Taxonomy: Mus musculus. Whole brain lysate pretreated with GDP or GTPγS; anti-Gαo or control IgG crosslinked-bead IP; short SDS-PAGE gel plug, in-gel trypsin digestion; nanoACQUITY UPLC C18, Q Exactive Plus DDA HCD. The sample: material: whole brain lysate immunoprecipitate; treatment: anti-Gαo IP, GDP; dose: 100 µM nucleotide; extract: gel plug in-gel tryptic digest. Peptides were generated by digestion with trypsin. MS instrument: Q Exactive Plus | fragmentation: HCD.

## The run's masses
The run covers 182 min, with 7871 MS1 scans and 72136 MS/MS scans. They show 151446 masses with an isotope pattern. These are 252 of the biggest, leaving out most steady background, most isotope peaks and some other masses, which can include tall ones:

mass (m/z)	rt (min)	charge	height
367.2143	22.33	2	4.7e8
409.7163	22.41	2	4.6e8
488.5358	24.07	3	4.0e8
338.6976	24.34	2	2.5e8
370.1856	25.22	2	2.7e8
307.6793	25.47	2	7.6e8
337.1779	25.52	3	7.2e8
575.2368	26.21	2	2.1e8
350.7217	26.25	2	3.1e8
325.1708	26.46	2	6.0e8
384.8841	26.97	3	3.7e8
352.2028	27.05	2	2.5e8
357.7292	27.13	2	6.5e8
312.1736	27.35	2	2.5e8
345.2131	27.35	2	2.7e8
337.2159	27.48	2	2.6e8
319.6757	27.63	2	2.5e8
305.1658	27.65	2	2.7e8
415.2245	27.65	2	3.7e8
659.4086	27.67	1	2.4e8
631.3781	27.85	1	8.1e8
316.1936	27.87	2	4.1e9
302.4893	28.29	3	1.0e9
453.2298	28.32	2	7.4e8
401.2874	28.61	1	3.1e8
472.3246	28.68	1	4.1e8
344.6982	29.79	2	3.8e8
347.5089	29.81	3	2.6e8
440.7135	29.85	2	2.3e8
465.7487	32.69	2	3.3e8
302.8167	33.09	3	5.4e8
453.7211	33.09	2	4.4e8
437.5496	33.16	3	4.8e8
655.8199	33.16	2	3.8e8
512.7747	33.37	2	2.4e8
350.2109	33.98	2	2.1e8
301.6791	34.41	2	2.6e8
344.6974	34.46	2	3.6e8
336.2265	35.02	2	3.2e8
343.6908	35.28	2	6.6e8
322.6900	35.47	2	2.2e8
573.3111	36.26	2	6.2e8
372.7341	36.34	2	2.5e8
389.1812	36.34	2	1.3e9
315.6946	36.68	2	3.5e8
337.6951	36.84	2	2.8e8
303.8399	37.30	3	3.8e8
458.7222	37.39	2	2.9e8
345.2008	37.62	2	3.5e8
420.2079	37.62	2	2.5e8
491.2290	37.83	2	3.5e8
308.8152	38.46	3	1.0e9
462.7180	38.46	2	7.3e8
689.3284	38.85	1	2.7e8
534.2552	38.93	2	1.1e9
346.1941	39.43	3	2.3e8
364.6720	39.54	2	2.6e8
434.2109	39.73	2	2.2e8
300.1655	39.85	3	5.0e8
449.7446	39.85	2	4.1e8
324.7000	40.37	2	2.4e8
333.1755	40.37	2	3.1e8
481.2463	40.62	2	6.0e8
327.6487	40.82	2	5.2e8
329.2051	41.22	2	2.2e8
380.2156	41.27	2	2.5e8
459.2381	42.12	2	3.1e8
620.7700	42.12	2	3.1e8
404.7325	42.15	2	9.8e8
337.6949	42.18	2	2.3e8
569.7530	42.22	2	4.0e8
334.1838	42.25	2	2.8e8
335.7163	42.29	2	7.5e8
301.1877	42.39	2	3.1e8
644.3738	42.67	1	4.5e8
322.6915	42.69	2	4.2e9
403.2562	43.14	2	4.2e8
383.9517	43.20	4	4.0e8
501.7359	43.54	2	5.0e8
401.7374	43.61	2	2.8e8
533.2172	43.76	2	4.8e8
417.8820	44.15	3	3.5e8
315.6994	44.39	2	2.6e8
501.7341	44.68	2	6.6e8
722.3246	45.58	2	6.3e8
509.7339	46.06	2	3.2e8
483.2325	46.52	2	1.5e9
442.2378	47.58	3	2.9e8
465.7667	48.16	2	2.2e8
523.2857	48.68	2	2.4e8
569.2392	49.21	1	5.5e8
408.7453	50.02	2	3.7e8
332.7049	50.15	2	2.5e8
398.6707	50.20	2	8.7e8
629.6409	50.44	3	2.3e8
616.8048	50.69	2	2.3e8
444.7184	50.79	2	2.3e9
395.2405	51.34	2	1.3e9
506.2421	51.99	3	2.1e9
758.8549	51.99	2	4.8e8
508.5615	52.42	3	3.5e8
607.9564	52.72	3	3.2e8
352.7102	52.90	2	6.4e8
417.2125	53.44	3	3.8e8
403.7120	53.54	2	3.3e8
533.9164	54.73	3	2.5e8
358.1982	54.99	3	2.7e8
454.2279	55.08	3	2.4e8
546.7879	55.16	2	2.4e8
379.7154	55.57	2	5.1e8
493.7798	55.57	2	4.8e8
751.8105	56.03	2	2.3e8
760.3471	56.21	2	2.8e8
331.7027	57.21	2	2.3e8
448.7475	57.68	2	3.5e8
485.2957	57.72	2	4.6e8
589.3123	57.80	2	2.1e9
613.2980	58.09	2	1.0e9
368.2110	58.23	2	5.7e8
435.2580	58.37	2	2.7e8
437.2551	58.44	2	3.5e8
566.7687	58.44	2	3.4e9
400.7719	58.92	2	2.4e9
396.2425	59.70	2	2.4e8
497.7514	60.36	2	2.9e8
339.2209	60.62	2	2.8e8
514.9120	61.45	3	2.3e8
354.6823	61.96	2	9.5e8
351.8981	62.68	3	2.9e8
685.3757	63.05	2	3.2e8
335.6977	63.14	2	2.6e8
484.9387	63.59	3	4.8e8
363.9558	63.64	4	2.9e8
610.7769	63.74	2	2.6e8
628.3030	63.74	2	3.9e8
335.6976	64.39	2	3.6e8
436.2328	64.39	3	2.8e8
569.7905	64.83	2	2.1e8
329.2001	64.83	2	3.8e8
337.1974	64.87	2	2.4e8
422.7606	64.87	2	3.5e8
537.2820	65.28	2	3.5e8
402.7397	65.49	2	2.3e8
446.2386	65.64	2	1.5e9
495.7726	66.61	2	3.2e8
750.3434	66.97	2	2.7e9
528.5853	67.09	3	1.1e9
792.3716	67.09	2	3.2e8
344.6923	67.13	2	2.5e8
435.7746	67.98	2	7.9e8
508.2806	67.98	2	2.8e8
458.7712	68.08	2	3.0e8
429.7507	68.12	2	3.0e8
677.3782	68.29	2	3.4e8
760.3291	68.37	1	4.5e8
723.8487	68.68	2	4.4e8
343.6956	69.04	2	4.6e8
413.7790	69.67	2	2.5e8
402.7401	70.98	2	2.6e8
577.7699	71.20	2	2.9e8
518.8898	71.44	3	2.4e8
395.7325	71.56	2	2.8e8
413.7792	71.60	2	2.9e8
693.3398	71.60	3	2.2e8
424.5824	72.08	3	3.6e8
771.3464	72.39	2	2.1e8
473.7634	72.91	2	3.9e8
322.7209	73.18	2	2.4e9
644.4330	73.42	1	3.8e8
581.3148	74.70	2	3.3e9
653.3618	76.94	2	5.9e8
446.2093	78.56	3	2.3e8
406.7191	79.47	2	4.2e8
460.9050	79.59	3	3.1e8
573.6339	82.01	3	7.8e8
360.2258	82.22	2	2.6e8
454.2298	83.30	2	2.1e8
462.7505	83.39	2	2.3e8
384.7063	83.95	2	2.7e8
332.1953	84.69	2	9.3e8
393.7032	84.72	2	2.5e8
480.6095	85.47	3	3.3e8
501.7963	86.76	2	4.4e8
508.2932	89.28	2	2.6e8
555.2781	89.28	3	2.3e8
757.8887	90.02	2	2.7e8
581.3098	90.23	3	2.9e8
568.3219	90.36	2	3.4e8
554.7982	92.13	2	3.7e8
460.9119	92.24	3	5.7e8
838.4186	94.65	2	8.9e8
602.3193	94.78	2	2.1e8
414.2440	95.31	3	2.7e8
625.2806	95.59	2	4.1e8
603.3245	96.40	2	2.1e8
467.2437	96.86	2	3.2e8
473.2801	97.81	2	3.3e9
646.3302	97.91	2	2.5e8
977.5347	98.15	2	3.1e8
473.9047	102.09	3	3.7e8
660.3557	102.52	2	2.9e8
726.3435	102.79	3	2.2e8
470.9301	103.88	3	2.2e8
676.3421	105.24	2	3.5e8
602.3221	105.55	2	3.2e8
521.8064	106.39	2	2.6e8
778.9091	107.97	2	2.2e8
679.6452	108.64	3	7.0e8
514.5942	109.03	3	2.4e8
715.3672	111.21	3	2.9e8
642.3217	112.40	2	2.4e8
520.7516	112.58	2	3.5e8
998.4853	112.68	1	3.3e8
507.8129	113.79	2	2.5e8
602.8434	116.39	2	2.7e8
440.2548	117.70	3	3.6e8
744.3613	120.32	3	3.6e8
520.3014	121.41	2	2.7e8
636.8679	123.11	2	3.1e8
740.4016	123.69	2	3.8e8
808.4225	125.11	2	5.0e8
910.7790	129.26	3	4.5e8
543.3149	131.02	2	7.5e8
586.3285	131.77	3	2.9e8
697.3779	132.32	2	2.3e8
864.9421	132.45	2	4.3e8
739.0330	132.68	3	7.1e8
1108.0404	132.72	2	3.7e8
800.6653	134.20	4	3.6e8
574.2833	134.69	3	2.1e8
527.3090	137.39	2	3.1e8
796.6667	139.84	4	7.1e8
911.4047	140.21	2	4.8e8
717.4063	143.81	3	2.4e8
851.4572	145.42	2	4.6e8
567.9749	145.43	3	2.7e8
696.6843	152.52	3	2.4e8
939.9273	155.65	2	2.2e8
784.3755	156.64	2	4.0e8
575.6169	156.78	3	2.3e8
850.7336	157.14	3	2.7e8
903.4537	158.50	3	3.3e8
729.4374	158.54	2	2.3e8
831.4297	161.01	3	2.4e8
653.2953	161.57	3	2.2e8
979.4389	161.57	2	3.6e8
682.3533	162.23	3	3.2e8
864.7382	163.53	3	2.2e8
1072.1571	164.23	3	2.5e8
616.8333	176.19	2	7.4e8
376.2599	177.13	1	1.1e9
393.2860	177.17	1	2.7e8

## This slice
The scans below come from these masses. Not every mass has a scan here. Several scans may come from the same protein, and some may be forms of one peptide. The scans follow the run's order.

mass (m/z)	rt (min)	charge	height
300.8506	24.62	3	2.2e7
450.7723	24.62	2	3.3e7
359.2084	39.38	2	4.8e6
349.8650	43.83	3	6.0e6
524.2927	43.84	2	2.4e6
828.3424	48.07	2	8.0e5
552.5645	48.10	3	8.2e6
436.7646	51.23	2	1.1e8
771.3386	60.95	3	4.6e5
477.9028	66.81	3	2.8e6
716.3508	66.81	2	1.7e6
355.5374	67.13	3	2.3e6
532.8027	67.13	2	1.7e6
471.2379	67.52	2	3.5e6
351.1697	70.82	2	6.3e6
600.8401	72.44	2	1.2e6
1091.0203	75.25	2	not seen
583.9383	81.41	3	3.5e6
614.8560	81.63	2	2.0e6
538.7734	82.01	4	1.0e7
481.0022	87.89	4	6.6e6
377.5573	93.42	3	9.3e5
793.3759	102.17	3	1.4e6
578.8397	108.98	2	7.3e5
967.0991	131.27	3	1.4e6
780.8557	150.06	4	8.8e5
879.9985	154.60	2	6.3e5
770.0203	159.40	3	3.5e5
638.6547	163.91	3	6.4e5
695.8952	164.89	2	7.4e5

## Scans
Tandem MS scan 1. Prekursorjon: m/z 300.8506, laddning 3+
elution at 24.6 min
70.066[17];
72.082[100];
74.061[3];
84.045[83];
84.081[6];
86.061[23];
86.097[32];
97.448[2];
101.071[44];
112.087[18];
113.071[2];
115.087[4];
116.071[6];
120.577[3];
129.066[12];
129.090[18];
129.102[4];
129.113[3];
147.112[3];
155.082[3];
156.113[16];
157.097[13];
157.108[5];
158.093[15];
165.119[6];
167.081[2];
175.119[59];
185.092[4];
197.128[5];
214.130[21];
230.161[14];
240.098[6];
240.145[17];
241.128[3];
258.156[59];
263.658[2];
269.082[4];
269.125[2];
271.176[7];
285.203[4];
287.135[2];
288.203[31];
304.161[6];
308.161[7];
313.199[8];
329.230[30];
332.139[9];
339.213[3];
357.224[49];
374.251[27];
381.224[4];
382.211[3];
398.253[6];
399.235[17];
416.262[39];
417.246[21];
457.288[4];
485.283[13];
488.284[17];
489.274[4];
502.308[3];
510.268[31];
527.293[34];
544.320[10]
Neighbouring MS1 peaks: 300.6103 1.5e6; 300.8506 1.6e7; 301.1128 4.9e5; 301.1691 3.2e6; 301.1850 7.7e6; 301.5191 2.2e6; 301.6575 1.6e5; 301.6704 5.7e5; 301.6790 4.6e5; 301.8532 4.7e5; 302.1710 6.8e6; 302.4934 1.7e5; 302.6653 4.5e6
Candidate: RTVQQLR
Estimated confidence: 0.99
From: Guanine nucleotide-binding protein G(I)/G(S)/G(O) subunit gamma-12 (Gng12, Q9DAS9) (or a close relative)
Peak assignments: 175.119 is y1, 288.203 is y2, 416.262 is y3, 544.320 is y4, 258.156 is b2, 357.224 is b3, 485.283 is b4, 157.108 is y1-H2O, 158.093 is y1-NH3, 271.176 is y2-NH3, 398.253 is y3-H2O, 399.235 is y3-NH3, 527.293 is y4-NH3, 240.145 is b2-H2O, 241.128 is b2-NH3, 120.577 is b2-H2O²⁺, 339.213 is b3-H2O, 129.113 is a1, 230.161 is a2, 329.230 is a3, 457.288 is a4, 72.082 is Imm-V, 74.061 is Imm-T, 84.045 is Imm-Q-NH3, 86.097 is Imm-L/I, 101.071 is Imm-Q, 112.087 is Imm-R-NH3

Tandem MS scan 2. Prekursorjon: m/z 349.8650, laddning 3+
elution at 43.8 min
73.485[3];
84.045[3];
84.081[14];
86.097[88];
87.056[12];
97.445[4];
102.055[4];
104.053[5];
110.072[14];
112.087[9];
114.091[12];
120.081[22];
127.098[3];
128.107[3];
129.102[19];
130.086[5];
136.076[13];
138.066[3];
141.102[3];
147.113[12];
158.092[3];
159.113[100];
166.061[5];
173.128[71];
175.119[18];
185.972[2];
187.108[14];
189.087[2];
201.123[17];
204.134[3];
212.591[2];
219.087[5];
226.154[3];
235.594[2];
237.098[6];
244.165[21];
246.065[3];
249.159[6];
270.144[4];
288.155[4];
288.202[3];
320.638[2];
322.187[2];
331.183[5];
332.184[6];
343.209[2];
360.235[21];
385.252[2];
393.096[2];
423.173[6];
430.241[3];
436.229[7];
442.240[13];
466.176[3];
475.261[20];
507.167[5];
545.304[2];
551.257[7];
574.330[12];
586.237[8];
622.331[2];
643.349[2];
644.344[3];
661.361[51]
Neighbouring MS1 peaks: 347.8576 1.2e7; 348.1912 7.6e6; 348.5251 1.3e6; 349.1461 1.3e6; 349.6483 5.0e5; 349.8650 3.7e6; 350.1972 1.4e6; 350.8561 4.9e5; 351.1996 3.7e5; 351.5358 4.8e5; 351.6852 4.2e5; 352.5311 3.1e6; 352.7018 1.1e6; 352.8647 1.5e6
Candidate: SVSLSVDGKR
Estimated confidence: 0.99
From: GTP-binding protein Di-Ras1 (Diras1, Q91Z61)
Peak assignments: 175.119 is y1, 360.235 is y3, 475.261 is y4, 574.330 is y5, 661.361 is y6, 331.183 is y6²⁺, 187.108 is b2, 158.092 is y1-NH3, 343.209 is y3-NH3, 643.349 is y6-H2O, 159.113 is a2, 173.128 is int. SL-CO, 201.123 is int. SL, 270.144 is int. SLS-H2O, 288.155 is int. SLS, 84.081 is Imm-K-NH3, 86.097 is Imm-L/I, 112.087 is Imm-R-NH3

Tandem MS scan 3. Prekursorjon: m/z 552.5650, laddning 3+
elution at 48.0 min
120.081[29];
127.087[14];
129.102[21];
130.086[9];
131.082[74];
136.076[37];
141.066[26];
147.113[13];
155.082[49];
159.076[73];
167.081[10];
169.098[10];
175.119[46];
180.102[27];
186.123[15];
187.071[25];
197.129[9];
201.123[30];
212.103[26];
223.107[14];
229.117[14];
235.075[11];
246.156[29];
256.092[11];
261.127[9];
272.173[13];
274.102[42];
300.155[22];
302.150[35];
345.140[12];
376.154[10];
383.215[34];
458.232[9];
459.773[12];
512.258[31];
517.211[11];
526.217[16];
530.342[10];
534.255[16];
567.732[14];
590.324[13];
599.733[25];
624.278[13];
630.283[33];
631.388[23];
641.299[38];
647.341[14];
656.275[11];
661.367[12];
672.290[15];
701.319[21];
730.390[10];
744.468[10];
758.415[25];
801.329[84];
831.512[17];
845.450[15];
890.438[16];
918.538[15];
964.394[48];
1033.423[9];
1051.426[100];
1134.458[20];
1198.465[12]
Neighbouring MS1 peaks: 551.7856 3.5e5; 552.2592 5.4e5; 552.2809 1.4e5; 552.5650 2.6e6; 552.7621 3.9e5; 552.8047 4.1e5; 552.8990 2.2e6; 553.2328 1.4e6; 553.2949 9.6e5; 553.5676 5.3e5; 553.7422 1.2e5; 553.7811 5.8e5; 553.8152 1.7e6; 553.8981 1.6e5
Candidate: ASADLM[Oxidation]SYC[Carbamidomethyl]EEHAR
Estimated confidence: 0.99
From: Guanine nucleotide-binding protein G(I)/G(S)/G(O) subunit gamma-12 (Gng12, Q9DAS9)
Peak assignments: 175.119 is y1, 246.156 is y2, 383.215 is y3, 512.258 is y4, 641.299 is y5, 801.329 is y6, 964.394 is y7, 1051.426 is y8, 526.217 is y8²⁺, 1198.465 is y9, 599.733 is y9²⁺, 656.275 is y10²⁺, 159.076 is b2, 345.140 is b4, 624.278 is y5-NH3, 1033.423 is y8-H2O, 517.211 is y8-H2O²⁺, 1134.458 is y9-CH4SO, 567.732 is y9-CH4SO²⁺, 141.066 is b2-H2O, 212.103 is b3-H2O, 131.082 is a2, 187.071 is int. AD, 201.123 is int. DL-CO, 229.117 is int. DL, 235.075 is int. M[Oxidation]S, 256.092 is int. SAD-H2O, 261.127 is int. LM[Oxidation], 274.102 is int. SAD, 300.155 is int. ADL, 376.154 is int. DLM[Oxidation], 136.076 is Imm-Y

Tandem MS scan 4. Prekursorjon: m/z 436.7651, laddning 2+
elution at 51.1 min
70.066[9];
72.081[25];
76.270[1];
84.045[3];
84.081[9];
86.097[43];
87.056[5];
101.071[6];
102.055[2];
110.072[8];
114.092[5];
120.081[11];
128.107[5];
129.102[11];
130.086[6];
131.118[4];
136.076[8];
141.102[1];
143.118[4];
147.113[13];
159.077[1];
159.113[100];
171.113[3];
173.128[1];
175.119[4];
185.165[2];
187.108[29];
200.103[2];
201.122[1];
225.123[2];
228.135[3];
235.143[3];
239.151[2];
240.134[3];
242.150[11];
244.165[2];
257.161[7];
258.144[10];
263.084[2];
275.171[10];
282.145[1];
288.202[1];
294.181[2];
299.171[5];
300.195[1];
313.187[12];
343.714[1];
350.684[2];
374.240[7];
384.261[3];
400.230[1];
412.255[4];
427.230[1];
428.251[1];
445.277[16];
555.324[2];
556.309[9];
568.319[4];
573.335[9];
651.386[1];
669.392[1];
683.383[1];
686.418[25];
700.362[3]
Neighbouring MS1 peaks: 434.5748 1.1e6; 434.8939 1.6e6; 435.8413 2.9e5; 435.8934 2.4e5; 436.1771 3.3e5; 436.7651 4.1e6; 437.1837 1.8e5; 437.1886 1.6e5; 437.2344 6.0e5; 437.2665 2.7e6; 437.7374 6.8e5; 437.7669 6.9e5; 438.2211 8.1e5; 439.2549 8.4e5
Candidate: SVIQAVQK
Estimated confidence: 0.70
Runners-up: SVLQAVQK (confidence 0.25)
Leucine and isoleucine cannot be told apart here.
From: Reticulon-3 (Rtn3, Q9ES97) (or a close relative)
Peak assignments (top candidate): 147.113 is y1, 275.171 is y2, 374.240 is y3, 445.277 is y4, 573.335 is y5, 686.418 is y6, 343.714 is y6²⁺, 187.108 is b2, 300.195 is b3, 428.251 is b4, 129.102 is y1-H2O, 130.086 is y1-NH3, 257.161 is y2-H2O, 258.144 is y2-NH3, 556.309 is y5-NH3, 669.392 is y6-NH3, 159.113 is a2, 143.118 is int. AV-CO, 171.113 is int. AV, 200.103 is int. QA, 228.135 is int. VQ, 242.150 is int. IQ, 299.171 is int. QAV, 313.187 is int. IQA, 412.255 is int. VIQA, 427.230 is int. QAVQ, 72.081 is Imm-V, 84.045 is Imm-Q-NH3, 84.081 is Imm-K-NH3, 86.097 is Imm-L/I, 101.071 is Imm-Q

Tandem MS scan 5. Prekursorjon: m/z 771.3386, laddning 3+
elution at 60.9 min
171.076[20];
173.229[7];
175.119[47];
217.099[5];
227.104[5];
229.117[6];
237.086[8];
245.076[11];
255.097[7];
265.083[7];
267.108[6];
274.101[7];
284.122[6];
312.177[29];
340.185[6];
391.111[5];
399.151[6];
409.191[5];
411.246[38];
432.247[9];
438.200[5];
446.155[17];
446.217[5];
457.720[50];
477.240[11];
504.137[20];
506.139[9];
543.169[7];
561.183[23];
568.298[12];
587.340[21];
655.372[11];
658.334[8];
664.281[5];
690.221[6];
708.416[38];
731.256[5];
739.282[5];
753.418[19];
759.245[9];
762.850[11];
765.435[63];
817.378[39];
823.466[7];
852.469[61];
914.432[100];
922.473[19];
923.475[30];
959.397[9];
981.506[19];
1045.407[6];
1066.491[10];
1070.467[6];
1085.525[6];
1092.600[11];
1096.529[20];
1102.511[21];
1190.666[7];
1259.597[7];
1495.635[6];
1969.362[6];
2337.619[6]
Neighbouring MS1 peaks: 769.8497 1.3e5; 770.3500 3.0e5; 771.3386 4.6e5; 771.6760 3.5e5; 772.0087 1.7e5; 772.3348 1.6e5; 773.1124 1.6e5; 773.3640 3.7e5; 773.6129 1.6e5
Candidate: NN[Deamidated]GSNNSSVTSFSTPPQDSSQR
Estimated confidence: 0.45
Runners-up: N[Deamidated]NGSNNSSVTSFSTPPQDSSQR (confidence 0.05); NNGSN[Deamidated]NSSVTSFSTPPQDSSQR (confidence 0.05); NNGSNN[Deamidated]SSVTSFSTPPQDSSQR (confidence 0.05)
From: WD repeat-containing protein 47 (Wdr47, Q8CGF6), if the peptide is right
Peak assignments (top candidate): 175.119 is y1, 477.240 is y4, 817.378 is y7, 409.191 is y7²⁺, 914.432 is y8, 457.720 is y8²⁺, 1102.511 is y10, 1495.635 is b15, 1045.407 is b11-H2O, 438.200 is int. PPQD

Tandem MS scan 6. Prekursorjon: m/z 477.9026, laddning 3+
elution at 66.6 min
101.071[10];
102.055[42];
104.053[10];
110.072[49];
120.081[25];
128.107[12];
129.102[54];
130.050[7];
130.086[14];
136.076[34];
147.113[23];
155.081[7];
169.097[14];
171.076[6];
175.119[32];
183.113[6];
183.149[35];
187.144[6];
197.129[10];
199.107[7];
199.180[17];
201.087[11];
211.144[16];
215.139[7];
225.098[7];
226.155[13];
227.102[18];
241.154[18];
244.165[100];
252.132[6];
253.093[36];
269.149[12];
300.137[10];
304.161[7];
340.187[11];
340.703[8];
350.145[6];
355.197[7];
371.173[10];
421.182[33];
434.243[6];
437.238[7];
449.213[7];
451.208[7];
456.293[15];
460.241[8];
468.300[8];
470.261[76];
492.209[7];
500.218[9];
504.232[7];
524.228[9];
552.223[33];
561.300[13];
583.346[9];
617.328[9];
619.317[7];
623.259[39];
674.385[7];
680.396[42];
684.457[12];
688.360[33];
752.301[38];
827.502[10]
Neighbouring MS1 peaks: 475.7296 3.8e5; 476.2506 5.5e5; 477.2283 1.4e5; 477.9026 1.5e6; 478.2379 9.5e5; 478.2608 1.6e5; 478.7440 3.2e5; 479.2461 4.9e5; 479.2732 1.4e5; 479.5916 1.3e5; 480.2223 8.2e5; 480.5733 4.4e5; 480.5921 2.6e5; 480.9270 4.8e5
Candidate: DHPAMAEPLPEPK
Estimated confidence: 0.99
From: Ras/Rap GTPase-activating protein SynGAP (Syngap1, F6SEU4)
Peak assignments: 147.113 is y1, 244.165 is y2, 470.261 is y4, 583.346 is y5, 680.396 is y6, 340.703 is y6²⁺, 253.093 is b2, 350.145 is b3, 421.182 is b4, 552.223 is b5, 623.259 is b6, 752.301 is b7, 129.102 is y1-H2O, 130.086 is y1-NH3, 226.155 is y2-H2O, 355.197 is y3-H2O, 225.098 is a2, 524.228 is a5, 169.097 is int. PA, 183.149 is int. PL-CO, 199.107 is int. EP-CO, 201.087 is int. AE, 211.144 is int. PL, 227.102 is int. EP, 300.137 is int. PAM, 340.187 is int. EPL, 371.173 is int. PAMA, 437.238 is int. EPLP, 500.218 is int. PAMAE, 102.055 is Imm-E, 104.053 is Imm-M, 110.072 is Imm-H

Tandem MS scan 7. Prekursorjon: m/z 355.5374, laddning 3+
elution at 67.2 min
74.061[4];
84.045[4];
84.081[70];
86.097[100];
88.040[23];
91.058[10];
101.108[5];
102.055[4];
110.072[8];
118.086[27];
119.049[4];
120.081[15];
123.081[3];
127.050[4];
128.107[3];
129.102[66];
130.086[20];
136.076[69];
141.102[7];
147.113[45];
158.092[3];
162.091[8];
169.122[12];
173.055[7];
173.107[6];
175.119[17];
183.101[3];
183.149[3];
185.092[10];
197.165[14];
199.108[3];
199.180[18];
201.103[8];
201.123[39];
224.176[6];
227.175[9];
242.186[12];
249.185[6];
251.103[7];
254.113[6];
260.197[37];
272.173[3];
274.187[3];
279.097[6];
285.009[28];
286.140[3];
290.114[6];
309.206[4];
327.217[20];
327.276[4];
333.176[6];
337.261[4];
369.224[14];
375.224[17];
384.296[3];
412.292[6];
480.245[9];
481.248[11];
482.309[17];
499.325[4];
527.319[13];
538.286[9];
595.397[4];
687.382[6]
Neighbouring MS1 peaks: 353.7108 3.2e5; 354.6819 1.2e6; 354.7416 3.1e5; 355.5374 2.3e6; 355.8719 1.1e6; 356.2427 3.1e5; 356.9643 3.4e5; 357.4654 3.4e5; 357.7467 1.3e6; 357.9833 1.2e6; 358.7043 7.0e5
Candidate: KILGDYDIK
Estimated confidence: 0.99
From: Synapsin-2 (Syn2, Q64332)
Peak assignments: 147.113 is y1, 74.061 is y1²⁺, 260.197 is y2, 375.224 is y3, 538.286 is y4, 242.186 is b2, 412.292 is b4, 527.319 is b5, 129.102 is y1-H2O, 130.086 is y1-NH3, 224.176 is b2-H2O, 337.261 is b3-H2O, 101.108 is a1, 327.276 is a3, 384.296 is a4, 499.325 is a5, 286.140 is int. LGD, 84.081 is Imm-K-NH3, 86.097 is Imm-L/I, 88.040 is Imm-D, 136.076 is Imm-Y

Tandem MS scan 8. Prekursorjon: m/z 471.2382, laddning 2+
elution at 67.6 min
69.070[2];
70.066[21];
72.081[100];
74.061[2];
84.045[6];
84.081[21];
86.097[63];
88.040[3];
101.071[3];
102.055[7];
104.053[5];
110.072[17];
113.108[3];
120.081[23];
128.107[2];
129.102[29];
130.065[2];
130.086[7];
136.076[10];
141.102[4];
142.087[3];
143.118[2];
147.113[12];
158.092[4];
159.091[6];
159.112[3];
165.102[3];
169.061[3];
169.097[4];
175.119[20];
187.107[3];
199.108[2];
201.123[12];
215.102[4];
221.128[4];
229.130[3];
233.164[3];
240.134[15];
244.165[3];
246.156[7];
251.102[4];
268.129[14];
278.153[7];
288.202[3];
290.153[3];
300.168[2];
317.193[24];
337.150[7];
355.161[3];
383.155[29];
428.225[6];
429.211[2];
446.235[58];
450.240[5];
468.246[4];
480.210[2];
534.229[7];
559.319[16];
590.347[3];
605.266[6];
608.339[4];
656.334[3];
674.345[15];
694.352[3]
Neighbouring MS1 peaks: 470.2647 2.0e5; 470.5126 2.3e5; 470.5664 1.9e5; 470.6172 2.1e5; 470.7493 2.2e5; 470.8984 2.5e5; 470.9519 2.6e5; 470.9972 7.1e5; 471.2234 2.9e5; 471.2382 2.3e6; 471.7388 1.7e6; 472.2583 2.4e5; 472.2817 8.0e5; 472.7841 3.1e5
Candidate: [Gln->pyro-Glu]-QGVDIEAAR
Estimated confidence: 0.99
From: Protein phosphatase 1 regulatory subunit 12A (Ppp1r12a, Q9DBR7)
Peak assignments: 175.119 is y1, 246.156 is y2, 317.193 is y3, 446.235 is y4, 559.319 is y5, 674.345 is y6, 169.061 is b2, 268.129 is b3, 383.155 is b4, 158.092 is y1-NH3, 229.130 is y2-NH3, 300.168 is y3-NH3, 428.225 is y4-H2O, 429.211 is y4-NH3, 656.334 is y6-H2O, 251.102 is b3-NH3, 84.045 is a1, 240.134 is a3, 355.161 is a4, 187.107 is int. VD-CO, 215.102 is int. VD, 72.081 is Imm-V, 86.097 is Imm-L/I, 88.040 is Imm-D, 101.071 is Imm-Q, 102.055 is Imm-E

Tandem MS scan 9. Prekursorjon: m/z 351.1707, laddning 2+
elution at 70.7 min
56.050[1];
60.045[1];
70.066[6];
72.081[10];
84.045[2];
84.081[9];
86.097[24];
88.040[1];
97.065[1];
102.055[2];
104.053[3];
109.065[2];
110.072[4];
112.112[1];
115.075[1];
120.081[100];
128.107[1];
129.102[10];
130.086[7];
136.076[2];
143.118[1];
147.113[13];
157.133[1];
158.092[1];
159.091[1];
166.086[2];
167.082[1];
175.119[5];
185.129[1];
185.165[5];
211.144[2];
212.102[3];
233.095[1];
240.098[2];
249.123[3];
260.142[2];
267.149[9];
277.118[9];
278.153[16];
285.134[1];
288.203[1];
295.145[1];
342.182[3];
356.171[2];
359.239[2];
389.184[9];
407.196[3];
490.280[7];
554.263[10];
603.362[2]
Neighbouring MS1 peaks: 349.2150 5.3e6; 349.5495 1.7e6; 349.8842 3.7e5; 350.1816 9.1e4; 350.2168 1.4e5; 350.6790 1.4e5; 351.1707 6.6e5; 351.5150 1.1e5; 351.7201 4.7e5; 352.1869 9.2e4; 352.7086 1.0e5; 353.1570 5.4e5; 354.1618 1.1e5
Candidate: not identified

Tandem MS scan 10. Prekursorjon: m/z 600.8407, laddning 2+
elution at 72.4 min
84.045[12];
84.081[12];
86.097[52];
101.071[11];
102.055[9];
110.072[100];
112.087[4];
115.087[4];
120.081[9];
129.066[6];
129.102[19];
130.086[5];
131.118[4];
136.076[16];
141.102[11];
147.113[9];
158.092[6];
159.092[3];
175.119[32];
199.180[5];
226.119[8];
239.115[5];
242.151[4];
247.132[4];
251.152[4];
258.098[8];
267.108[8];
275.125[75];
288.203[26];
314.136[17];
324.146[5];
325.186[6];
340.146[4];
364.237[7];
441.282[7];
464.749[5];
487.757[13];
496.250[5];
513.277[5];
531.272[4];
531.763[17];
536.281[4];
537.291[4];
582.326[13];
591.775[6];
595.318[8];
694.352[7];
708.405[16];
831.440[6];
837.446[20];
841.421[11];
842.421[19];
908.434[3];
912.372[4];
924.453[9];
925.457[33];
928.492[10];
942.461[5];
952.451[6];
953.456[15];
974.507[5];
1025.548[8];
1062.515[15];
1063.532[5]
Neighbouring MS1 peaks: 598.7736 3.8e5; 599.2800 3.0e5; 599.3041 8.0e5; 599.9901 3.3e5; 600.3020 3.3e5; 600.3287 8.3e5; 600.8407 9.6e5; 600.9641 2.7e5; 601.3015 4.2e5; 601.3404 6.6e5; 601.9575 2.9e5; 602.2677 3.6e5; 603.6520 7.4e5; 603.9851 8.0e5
Candidate: LLHELVYASR
Estimated confidence: 0.99
From: Trafficking protein particle complex subunit 9 (Trappc9, Q3U0M1)
Peak assignments: 175.119 is y1, 496.250 is y4, 595.318 is y5, 708.405 is y6, 837.446 is y7, 974.507 is y8, 487.757 is y8²⁺, 364.237 is b3, 158.092 is y1-NH3, 199.180 is a2, 84.045 is Imm-E-H2O, 86.097 is Imm-L/I, 102.055 is Imm-E, 110.072 is Imm-H, 112.087 is Imm-R-NH3, 136.076 is Imm-Y

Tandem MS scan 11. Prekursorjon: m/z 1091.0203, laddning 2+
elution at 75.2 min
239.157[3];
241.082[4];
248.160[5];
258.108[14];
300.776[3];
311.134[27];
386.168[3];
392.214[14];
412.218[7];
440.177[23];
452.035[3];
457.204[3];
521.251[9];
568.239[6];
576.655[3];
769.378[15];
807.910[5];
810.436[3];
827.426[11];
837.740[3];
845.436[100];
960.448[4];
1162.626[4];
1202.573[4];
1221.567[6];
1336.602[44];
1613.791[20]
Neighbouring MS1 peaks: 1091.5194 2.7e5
Candidate: [Gln->pyro-Glu]-QAQEQPGEKLEDPGGLEGSTK
Estimated confidence: 0.90
From: Protein phosphatase 1 regulatory subunit 12B (Ppp1r12b, Q8BG95)
Peak assignments: 248.160 is y2, 392.214 is y4, 521.251 is y5, 845.436 is y9, 960.448 is y10, 1202.573 is y12, 1613.791 is y16, 311.134 is b3, 440.177 is b4, 568.239 is b5, 1221.567 is b11, 1336.602 is b12, 827.426 is y9-H2O, 258.108 is int. QE, 386.168 is int. QEQ, 412.218 is int. PGEK, 457.204 is int. AQEQ

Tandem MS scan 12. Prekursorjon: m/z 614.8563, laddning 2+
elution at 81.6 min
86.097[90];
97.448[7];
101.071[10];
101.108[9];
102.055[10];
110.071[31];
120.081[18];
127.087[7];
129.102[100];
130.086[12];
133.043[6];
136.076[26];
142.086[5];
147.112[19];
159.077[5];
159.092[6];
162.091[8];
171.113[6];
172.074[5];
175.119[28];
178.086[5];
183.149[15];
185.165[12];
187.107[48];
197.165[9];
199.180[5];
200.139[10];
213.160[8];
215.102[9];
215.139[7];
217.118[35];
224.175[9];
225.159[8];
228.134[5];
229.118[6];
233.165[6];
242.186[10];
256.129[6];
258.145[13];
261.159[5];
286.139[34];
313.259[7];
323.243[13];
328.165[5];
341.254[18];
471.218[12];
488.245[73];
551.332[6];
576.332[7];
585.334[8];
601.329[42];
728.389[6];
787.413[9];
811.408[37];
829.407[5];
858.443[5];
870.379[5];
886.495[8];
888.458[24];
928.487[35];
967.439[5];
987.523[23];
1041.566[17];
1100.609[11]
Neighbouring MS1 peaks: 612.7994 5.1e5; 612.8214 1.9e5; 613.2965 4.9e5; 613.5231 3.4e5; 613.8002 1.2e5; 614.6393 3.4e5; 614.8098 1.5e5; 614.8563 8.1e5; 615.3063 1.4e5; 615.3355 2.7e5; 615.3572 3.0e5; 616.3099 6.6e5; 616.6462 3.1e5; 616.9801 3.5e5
Candidate: KLVALYHQEK
Estimated confidence: 0.75
From: Superkiller complex protein 3 (Skic3, F8VPK0), if the peptide is right
Peak assignments: 147.112 is y1, 888.458 is y7, 987.523 is y8, 1100.609 is y9, 242.186 is b2, 341.254 is b3, 129.102 is y1-H2O, 130.086 is y1-NH3, 258.145 is y2-H2O, 224.175 is b2-H2O, 225.159 is b2-NH3, 323.243 is b3-H2O, 101.108 is a1, 313.259 is a3, 86.097 is Imm-L/I, 101.071 is Imm-Q, 102.055 is Imm-E, 110.071 is Imm-H, 136.076 is Imm-Y

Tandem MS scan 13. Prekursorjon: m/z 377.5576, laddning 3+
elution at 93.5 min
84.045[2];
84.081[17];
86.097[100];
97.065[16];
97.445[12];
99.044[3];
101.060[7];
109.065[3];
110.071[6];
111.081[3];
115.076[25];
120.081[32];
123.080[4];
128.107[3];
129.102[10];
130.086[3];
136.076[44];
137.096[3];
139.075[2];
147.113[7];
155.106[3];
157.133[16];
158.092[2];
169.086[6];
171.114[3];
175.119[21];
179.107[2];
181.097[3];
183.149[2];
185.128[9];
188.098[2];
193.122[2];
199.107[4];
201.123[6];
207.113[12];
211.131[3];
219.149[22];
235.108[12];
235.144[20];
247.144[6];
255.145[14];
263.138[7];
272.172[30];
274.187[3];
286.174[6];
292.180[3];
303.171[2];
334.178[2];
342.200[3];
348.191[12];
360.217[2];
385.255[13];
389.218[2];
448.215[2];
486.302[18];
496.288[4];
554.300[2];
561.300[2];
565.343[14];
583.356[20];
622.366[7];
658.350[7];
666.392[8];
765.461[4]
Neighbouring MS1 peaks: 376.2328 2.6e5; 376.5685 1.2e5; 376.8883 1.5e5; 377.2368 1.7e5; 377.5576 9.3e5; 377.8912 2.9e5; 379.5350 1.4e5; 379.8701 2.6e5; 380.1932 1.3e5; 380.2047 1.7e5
Candidate: LAYVTPTIPR
Estimated confidence: 0.99
From: Protein phosphatase 1 regulatory subunit 12A (Ppp1r12a, Q9DBR7)
Peak assignments: 175.119 is y1, 272.172 is y2, 385.255 is y3, 486.302 is y4, 583.356 is y5, 292.180 is y5²⁺, 185.128 is b2, 348.191 is b3, 158.092 is y1-NH3, 255.145 is y2-NH3, 235.144 is y4-NH3²⁺, 565.343 is y5-H2O, 666.392 is y6-H2O, 765.461 is y7-H2O, 157.133 is a2, 171.114 is int. TP-CO, 181.097 is int. TP-H2O, 199.107 is int. TP, 201.123 is int. VT, 207.113 is int. AY-CO, 235.108 is int. AY, 263.138 is int. YV, 334.178 is int. AYV, 86.097 is Imm-L/I, 136.076 is Imm-Y

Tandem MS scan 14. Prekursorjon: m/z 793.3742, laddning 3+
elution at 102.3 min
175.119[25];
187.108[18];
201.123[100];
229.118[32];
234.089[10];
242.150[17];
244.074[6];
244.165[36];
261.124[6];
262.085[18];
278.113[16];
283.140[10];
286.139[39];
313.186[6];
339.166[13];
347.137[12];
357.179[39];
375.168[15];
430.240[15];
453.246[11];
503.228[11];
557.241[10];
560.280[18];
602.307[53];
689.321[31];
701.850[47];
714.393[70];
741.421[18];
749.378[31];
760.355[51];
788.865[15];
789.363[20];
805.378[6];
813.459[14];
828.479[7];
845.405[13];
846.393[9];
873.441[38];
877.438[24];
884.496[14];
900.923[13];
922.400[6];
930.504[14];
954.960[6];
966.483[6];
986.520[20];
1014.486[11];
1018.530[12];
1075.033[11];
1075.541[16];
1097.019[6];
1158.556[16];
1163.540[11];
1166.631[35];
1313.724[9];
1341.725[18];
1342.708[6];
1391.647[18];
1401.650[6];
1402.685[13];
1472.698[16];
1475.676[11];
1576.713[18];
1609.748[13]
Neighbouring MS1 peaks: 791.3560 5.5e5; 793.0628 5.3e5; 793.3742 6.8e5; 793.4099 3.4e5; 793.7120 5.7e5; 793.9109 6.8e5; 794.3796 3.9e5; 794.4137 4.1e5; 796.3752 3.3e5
Candidate: SVC[Carbamidomethyl]TLQITDTTGSHQFPAMQR
Estimated confidence: 0.90
From: GTP-binding protein Di-Ras1 (Diras1, Q91Z61)
Peak assignments: 175.119 is y1, 602.307 is y5, 749.378 is y6, 877.438 is y7, 1014.486 is y8, 1158.556 is y10, 1475.676 is y13, 1576.713 is y14, 788.865 is y14²⁺, 845.405 is y15²⁺, 187.108 is b2, 347.137 is b3, 689.321 is b6, 900.923 is y16-NH3²⁺, 375.168 is int. C[Carbamidomethyl]TL, 503.228 is int. C[Carbamidomethyl]TLQ, 789.363 is y14²⁺+i

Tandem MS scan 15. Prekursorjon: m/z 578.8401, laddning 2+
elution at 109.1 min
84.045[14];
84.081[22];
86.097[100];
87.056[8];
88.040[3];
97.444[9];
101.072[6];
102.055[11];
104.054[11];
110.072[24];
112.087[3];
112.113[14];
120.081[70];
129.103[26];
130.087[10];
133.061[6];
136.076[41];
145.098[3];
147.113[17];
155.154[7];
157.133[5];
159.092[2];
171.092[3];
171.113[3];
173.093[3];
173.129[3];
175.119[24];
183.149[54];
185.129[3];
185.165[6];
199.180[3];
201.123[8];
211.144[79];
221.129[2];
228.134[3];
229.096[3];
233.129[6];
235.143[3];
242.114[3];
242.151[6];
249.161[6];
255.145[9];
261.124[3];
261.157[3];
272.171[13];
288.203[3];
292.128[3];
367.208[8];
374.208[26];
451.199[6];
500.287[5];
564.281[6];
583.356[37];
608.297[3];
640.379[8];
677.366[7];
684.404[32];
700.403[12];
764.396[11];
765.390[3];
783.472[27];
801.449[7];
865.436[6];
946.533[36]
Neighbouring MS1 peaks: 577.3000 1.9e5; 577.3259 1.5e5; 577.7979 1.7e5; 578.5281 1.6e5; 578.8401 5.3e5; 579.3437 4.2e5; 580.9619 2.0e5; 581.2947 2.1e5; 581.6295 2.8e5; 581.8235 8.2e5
Compared with scan 13, this peptide measures about 26.01 Da heavier. Recurring here: scan 13's y1, y2 and y5. Moved by the same mass: that scan's b2 to 211.144, b3 to 374.208.
Candidate: [Delta:H(2)C(2)]-LAYVTPTIPR
Estimated confidence: 0.85
From: Protein phosphatase 1 regulatory subunit 12A (Ppp1r12a, Q9DBR7)
Peak assignments: 175.119 is y1, 272.171 is y2, 583.356 is y5, 684.404 is y6, 783.472 is y7, 946.533 is y8, 211.144 is b2, 374.208 is b3, 255.145 is y2-NH3, 500.287 is y9-H2O²⁺, 112.113 is a1, 183.149 is a2, 173.129 is int. VT-CO, 201.123 is int. VT, 86.097 is Imm-L/I, 112.087 is Imm-R-NH3, 136.076 is Imm-Y

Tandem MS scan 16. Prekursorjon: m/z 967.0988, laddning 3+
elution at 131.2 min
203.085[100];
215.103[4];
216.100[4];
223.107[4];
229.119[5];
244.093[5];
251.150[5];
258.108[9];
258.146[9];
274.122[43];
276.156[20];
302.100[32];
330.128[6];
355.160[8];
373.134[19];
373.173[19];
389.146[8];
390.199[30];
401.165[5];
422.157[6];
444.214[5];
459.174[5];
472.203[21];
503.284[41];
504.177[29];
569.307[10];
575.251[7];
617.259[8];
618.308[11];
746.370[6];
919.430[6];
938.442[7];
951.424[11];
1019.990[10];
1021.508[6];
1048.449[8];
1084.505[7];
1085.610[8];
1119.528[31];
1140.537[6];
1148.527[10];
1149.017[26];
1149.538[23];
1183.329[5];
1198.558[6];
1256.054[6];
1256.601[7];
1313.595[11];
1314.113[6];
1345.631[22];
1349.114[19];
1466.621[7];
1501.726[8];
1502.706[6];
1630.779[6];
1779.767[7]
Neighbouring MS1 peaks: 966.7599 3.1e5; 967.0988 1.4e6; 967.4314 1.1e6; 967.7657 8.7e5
Candidate: unidentified

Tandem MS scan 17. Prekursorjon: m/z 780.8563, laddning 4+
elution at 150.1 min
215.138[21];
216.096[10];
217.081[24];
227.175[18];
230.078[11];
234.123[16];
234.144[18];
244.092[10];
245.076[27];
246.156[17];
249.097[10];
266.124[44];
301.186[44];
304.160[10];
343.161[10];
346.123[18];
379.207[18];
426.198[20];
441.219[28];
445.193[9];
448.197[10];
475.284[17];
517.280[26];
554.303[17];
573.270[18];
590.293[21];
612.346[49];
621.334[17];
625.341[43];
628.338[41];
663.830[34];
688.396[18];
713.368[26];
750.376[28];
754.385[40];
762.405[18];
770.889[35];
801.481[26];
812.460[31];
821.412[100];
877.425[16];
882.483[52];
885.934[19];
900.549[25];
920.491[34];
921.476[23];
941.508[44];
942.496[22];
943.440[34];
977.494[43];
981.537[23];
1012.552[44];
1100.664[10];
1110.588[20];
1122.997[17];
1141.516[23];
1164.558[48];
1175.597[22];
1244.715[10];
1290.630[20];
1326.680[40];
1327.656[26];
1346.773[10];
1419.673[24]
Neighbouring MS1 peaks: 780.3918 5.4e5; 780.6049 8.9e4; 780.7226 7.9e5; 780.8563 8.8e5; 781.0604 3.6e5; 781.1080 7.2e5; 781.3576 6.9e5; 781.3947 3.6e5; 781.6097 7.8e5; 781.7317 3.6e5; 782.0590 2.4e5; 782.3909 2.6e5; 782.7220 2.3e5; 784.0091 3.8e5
Candidate: GTGINFWTNDEDETDVSEEVKEALHER
Estimated confidence: 0.99
From: Protein phosphatase 1 regulatory subunit 12B (Ppp1r12b, Q8BG95)
Peak assignments: 304.160 is y2, 441.219 is y3, 554.303 is y4, 625.341 is y5, 754.385 is y6, 882.483 is y7, 981.537 is y8, 1110.588 is y9, 1326.680 is y11, 663.830 is y11²⁺, 713.368 is y12²⁺, 770.889 is y13²⁺, 821.412 is y14²⁺, 885.934 is y15²⁺, 943.440 is y16²⁺, 216.096 is b3, 590.293 is b6, 877.425 is b8, 426.198 is b5-NH3, 573.270 is b6-NH3, 346.123 is int. DET, 445.193 is int. ETDV, 448.197 is int. NFW

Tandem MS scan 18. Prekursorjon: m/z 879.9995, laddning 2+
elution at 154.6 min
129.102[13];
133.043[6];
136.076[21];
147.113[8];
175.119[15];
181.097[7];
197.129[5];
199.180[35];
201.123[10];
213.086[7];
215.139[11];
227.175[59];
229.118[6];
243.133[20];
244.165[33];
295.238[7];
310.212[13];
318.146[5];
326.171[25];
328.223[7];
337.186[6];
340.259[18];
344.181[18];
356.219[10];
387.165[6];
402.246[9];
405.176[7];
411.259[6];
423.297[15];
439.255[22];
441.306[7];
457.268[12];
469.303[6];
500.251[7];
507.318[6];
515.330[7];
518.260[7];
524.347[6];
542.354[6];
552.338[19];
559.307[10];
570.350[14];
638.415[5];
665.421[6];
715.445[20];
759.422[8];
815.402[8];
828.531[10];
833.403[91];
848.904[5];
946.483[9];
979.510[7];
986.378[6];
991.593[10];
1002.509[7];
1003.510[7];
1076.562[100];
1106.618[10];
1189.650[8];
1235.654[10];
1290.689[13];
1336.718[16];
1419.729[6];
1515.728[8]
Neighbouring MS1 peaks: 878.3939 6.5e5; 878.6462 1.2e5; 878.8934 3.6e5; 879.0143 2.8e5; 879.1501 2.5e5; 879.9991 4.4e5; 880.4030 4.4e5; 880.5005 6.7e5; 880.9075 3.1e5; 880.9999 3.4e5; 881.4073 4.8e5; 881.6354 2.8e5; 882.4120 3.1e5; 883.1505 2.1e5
Candidate: LLLETLPGYSLSLDPK
Estimated confidence: 0.99
From: Trafficking protein particle complex subunit 9 (Trappc9, Q3U0M1)
Peak assignments: 147.113 is y1, 244.165 is y2, 559.307 is y5, 759.422 is y7, 979.510 is y9, 1076.562 is y10, 1189.650 is y11, 1290.689 is y12, 1419.729 is y13, 227.175 is b2, 340.259 is b3, 469.303 is b4, 570.350 is b5, 129.102 is y1-H2O, 552.338 is b5-H2O, 665.421 is b6-H2O, 199.180 is a2, 441.306 is a4, 542.354 is a5, 197.129 is int. TL-H2O, 201.123 is int. SL, 213.086 is int. DP, 215.139 is int. TL, 229.118 is int. LD, 243.133 is int. LE, 318.146 is int. PGY, 326.171 is int. LDP, 344.181 is int. LET, 356.219 is int. LLE, 405.176 is int. PGYS, 457.268 is int. LLET, 518.260 is int. PGYSL, 136.076 is Imm-Y

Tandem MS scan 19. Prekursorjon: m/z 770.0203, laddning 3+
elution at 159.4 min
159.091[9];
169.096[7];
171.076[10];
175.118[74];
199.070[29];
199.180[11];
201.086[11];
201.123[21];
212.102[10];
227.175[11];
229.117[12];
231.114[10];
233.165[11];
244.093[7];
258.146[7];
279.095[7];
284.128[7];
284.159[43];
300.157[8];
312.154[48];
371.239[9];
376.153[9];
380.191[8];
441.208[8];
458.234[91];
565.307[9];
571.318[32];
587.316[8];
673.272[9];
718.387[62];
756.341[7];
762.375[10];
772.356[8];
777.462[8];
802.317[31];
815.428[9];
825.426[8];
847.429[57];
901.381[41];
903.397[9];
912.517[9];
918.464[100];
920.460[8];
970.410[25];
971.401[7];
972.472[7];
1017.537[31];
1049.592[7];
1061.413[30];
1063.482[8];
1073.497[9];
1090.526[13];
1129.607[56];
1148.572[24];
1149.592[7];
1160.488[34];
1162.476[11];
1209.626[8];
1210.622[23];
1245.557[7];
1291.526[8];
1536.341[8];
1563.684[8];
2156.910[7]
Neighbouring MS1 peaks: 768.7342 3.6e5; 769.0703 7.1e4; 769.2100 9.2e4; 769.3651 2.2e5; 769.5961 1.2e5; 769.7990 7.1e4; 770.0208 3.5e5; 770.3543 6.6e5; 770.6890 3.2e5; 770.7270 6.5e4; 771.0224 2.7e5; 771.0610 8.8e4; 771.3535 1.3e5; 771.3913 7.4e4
Candidate: VHC[Carbamidomethyl]FEEVC[Carbamidomethyl]VMVAEFIPADR
Estimated confidence: 0.99
From: WD repeat-containing protein 47 (Wdr47, Q8CGF6)
Peak assignments: 175.118 is y1, 458.234 is y4, 571.318 is y5, 718.387 is y6, 847.429 is y7, 918.464 is y8, 1017.537 is y9, 1148.572 is y10, 673.272 is b5, 802.317 is b6, 901.381 is b7, 1061.413 is b8, 1160.488 is b9, 1291.526 is b10, 441.208 is y4-NH3, 169.096 is int. PA, 201.086 is int. AE, 201.123 is int. EV-CO, 229.117 is int. EV, 231.114 is int. VM, 300.157 is int. VAE

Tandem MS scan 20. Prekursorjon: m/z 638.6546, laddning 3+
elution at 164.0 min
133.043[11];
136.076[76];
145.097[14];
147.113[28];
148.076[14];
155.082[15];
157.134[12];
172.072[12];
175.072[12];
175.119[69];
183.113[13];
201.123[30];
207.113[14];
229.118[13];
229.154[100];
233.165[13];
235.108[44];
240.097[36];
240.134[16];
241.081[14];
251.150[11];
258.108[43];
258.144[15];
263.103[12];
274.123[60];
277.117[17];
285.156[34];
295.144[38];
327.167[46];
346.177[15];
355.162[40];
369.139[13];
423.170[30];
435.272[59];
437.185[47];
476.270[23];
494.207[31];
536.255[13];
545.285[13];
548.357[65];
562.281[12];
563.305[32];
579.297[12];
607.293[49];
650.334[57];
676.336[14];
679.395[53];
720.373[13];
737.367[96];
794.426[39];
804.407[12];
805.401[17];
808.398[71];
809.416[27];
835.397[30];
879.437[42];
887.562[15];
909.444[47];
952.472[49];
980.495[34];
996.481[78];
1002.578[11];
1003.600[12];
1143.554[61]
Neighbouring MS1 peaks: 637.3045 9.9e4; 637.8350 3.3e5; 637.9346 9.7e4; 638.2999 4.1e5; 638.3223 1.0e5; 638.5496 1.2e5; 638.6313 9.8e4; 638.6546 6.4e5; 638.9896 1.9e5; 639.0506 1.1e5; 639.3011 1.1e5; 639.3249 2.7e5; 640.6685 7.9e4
Candidate: ESGVINGLFSDDMLFLR isolated at M+1
Estimated confidence: 0.95
From: WD repeat-containing protein 47 (Wdr47, Q8CGF6)
Peak assignments: 175.119 is y1, 435.272 is y3, 548.357 is y4, 679.395 is y5, 794.426 is y6, 909.444 is y7, 996.481 is y8, 1143.554 is y9, 355.162 is b4-H2O, 285.156 is int. ING

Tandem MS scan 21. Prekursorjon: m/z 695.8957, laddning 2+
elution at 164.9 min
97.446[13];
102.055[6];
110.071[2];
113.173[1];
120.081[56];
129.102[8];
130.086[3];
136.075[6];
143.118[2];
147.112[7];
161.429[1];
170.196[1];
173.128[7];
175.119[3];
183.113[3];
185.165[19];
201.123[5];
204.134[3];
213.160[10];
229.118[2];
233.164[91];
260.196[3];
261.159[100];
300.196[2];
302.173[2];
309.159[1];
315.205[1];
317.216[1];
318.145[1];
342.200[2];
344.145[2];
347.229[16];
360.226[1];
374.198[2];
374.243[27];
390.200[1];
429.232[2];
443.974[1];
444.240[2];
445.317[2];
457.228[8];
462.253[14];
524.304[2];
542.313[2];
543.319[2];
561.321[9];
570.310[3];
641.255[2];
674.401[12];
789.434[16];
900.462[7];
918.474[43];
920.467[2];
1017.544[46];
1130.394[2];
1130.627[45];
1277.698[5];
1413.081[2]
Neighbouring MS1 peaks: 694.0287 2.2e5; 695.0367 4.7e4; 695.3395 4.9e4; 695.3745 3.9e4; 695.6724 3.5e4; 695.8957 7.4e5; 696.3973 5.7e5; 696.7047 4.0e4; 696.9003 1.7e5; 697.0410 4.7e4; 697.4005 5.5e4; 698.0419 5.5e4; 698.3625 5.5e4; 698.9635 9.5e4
Candidate: LFLVEDLVDSLK
Estimated confidence: 0.99
From: Reticulon-3 (Rtn3, Q9ES97)
Peak assignments: 147.112 is y1, 260.196 is y2, 347.229 is y3, 462.253 is y4, 561.321 is y5, 674.401 is y6, 789.434 is y7, 918.474 is y8, 1017.544 is y9, 1130.627 is y10, 1277.698 is y11, 261.159 is b2, 374.243 is b3, 129.102 is y1-H2O, 130.086 is y1-NH3, 444.240 is y4-H2O, 900.462 is y8-H2O, 233.164 is a2, 173.128 is int. SL-CO, 183.113 is int. SL-H2O, 185.165 is int. LV-CO, 201.123 is int. SL, 213.160 is int. LV, 229.118 is int. VE, 342.200 is int. LVE, 344.145 is int. VED, 360.226 is int. FLV, 457.228 is int. LVED, 102.055 is Imm-E, 120.081 is Imm-F

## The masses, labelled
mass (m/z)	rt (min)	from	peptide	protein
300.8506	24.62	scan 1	RTVQQLR	Gng12 (or a close relative)
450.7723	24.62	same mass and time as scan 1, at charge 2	RTVQQLR	Gng12 (or a close relative)
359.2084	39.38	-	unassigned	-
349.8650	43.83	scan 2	SVSLSVDGKR	Diras1
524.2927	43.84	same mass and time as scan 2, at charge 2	SVSLSVDGKR	Diras1
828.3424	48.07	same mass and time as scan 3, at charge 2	ASADLM[Oxidation]SYC[Carbamidomethyl]EEHAR	Gng12
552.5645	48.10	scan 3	ASADLM[Oxidation]SYC[Carbamidomethyl]EEHAR	Gng12
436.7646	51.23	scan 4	SVIQAVQK (I or L uncertain)	Rtn3 (or a close relative)
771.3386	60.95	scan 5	NN[Deamidated]GSNNSSVTSFSTPPQDSSQR (only a guess)	Wdr47, if the peptide is right
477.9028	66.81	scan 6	DHPAMAEPLPEPK	Syngap1
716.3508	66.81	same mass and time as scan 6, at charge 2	DHPAMAEPLPEPK	Syngap1
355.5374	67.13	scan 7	KILGDYDIK	Syn2
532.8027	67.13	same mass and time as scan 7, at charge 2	KILGDYDIK	Syn2
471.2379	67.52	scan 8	[Gln->pyro-Glu]-QGVDIEAAR	Ppp1r12a
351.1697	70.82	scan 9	unassigned	-
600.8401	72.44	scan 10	LLHELVYASR	Trappc9
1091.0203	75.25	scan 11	[Gln->pyro-Glu]-QAQEQPGEKLEDPGGLEGSTK	Ppp1r12b
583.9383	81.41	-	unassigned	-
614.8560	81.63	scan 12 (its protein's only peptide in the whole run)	KLVALYHQEK (uncertain)	Skic3, if the peptide is right (rests on one peptide)
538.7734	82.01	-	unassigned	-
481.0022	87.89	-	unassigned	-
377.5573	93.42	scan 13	LAYVTPTIPR	Ppp1r12a
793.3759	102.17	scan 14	SVC[Carbamidomethyl]TLQITDTTGSHQFPAMQR	Diras1
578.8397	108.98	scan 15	[Delta:H(2)C(2)]-LAYVTPTIPR	Ppp1r12a
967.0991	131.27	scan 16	unassigned	-
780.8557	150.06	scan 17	GTGINFWTNDEDETDVSEEVKEALHER	Ppp1r12b
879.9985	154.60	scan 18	LLLETLPGYSLSLDPK	Trappc9
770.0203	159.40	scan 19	VHC[Carbamidomethyl]FEEVC[Carbamidomethyl]VMVAEFIPADR	Wdr47
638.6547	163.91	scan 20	ESGVINGLFSDDMLFLR isolated at M+1	Wdr47
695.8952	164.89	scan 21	LFLVEDLVDSLK	Rtn3

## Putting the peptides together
- Scans 1 and 3: 2 peptides of Guanine nucleotide-binding protein G(I)/G(S)/G(O) subunit gamma-12 (Gng12, Q9DAS9). These scans cover residues 16-22 and 35-48 of its 72 residues. 1 of the peptides could also come from a close relative.
- Scans 2 and 14: 2 peptides of GTP-binding protein Di-Ras1 (Diras1, Q91Z61). These scans cover residues 53-73 and 172-181 of its 198 residues.
- Scans 4 and 21: 2 peptides of Reticulon-3 (Rtn3, Q9ES97). These scans cover residues 830-837 and 880-891 of its 964 residues. 1 of the peptides could also come from a close relative.
- Scans 8, 13 and 15: 2 peptides of Protein phosphatase 1 regulatory subunit 12A (Ppp1r12a, Q9DBR7). These scans cover residues 162-170 and 494-503 of its 1029 residues.
- Scans 10 and 18: 2 peptides of Trafficking protein particle complex subunit 9 (Trappc9, Q3U0M1). These scans cover residues 431-446 and 463-472 of its 1148 residues.
- Scans 11 and 17: 2 peptides of Protein phosphatase 1 regulatory subunit 12B (Ppp1r12b, Q8BG95). These scans cover residues 668-688 and 801-827 of its 976 residues.
- Scans 19 and 20: 2 peptides of WD repeat-containing protein 47 (Wdr47, Q8CGF6). These scans cover residues 37-53 and 162-180 of its 920 residues. Scan 5 may belong here too.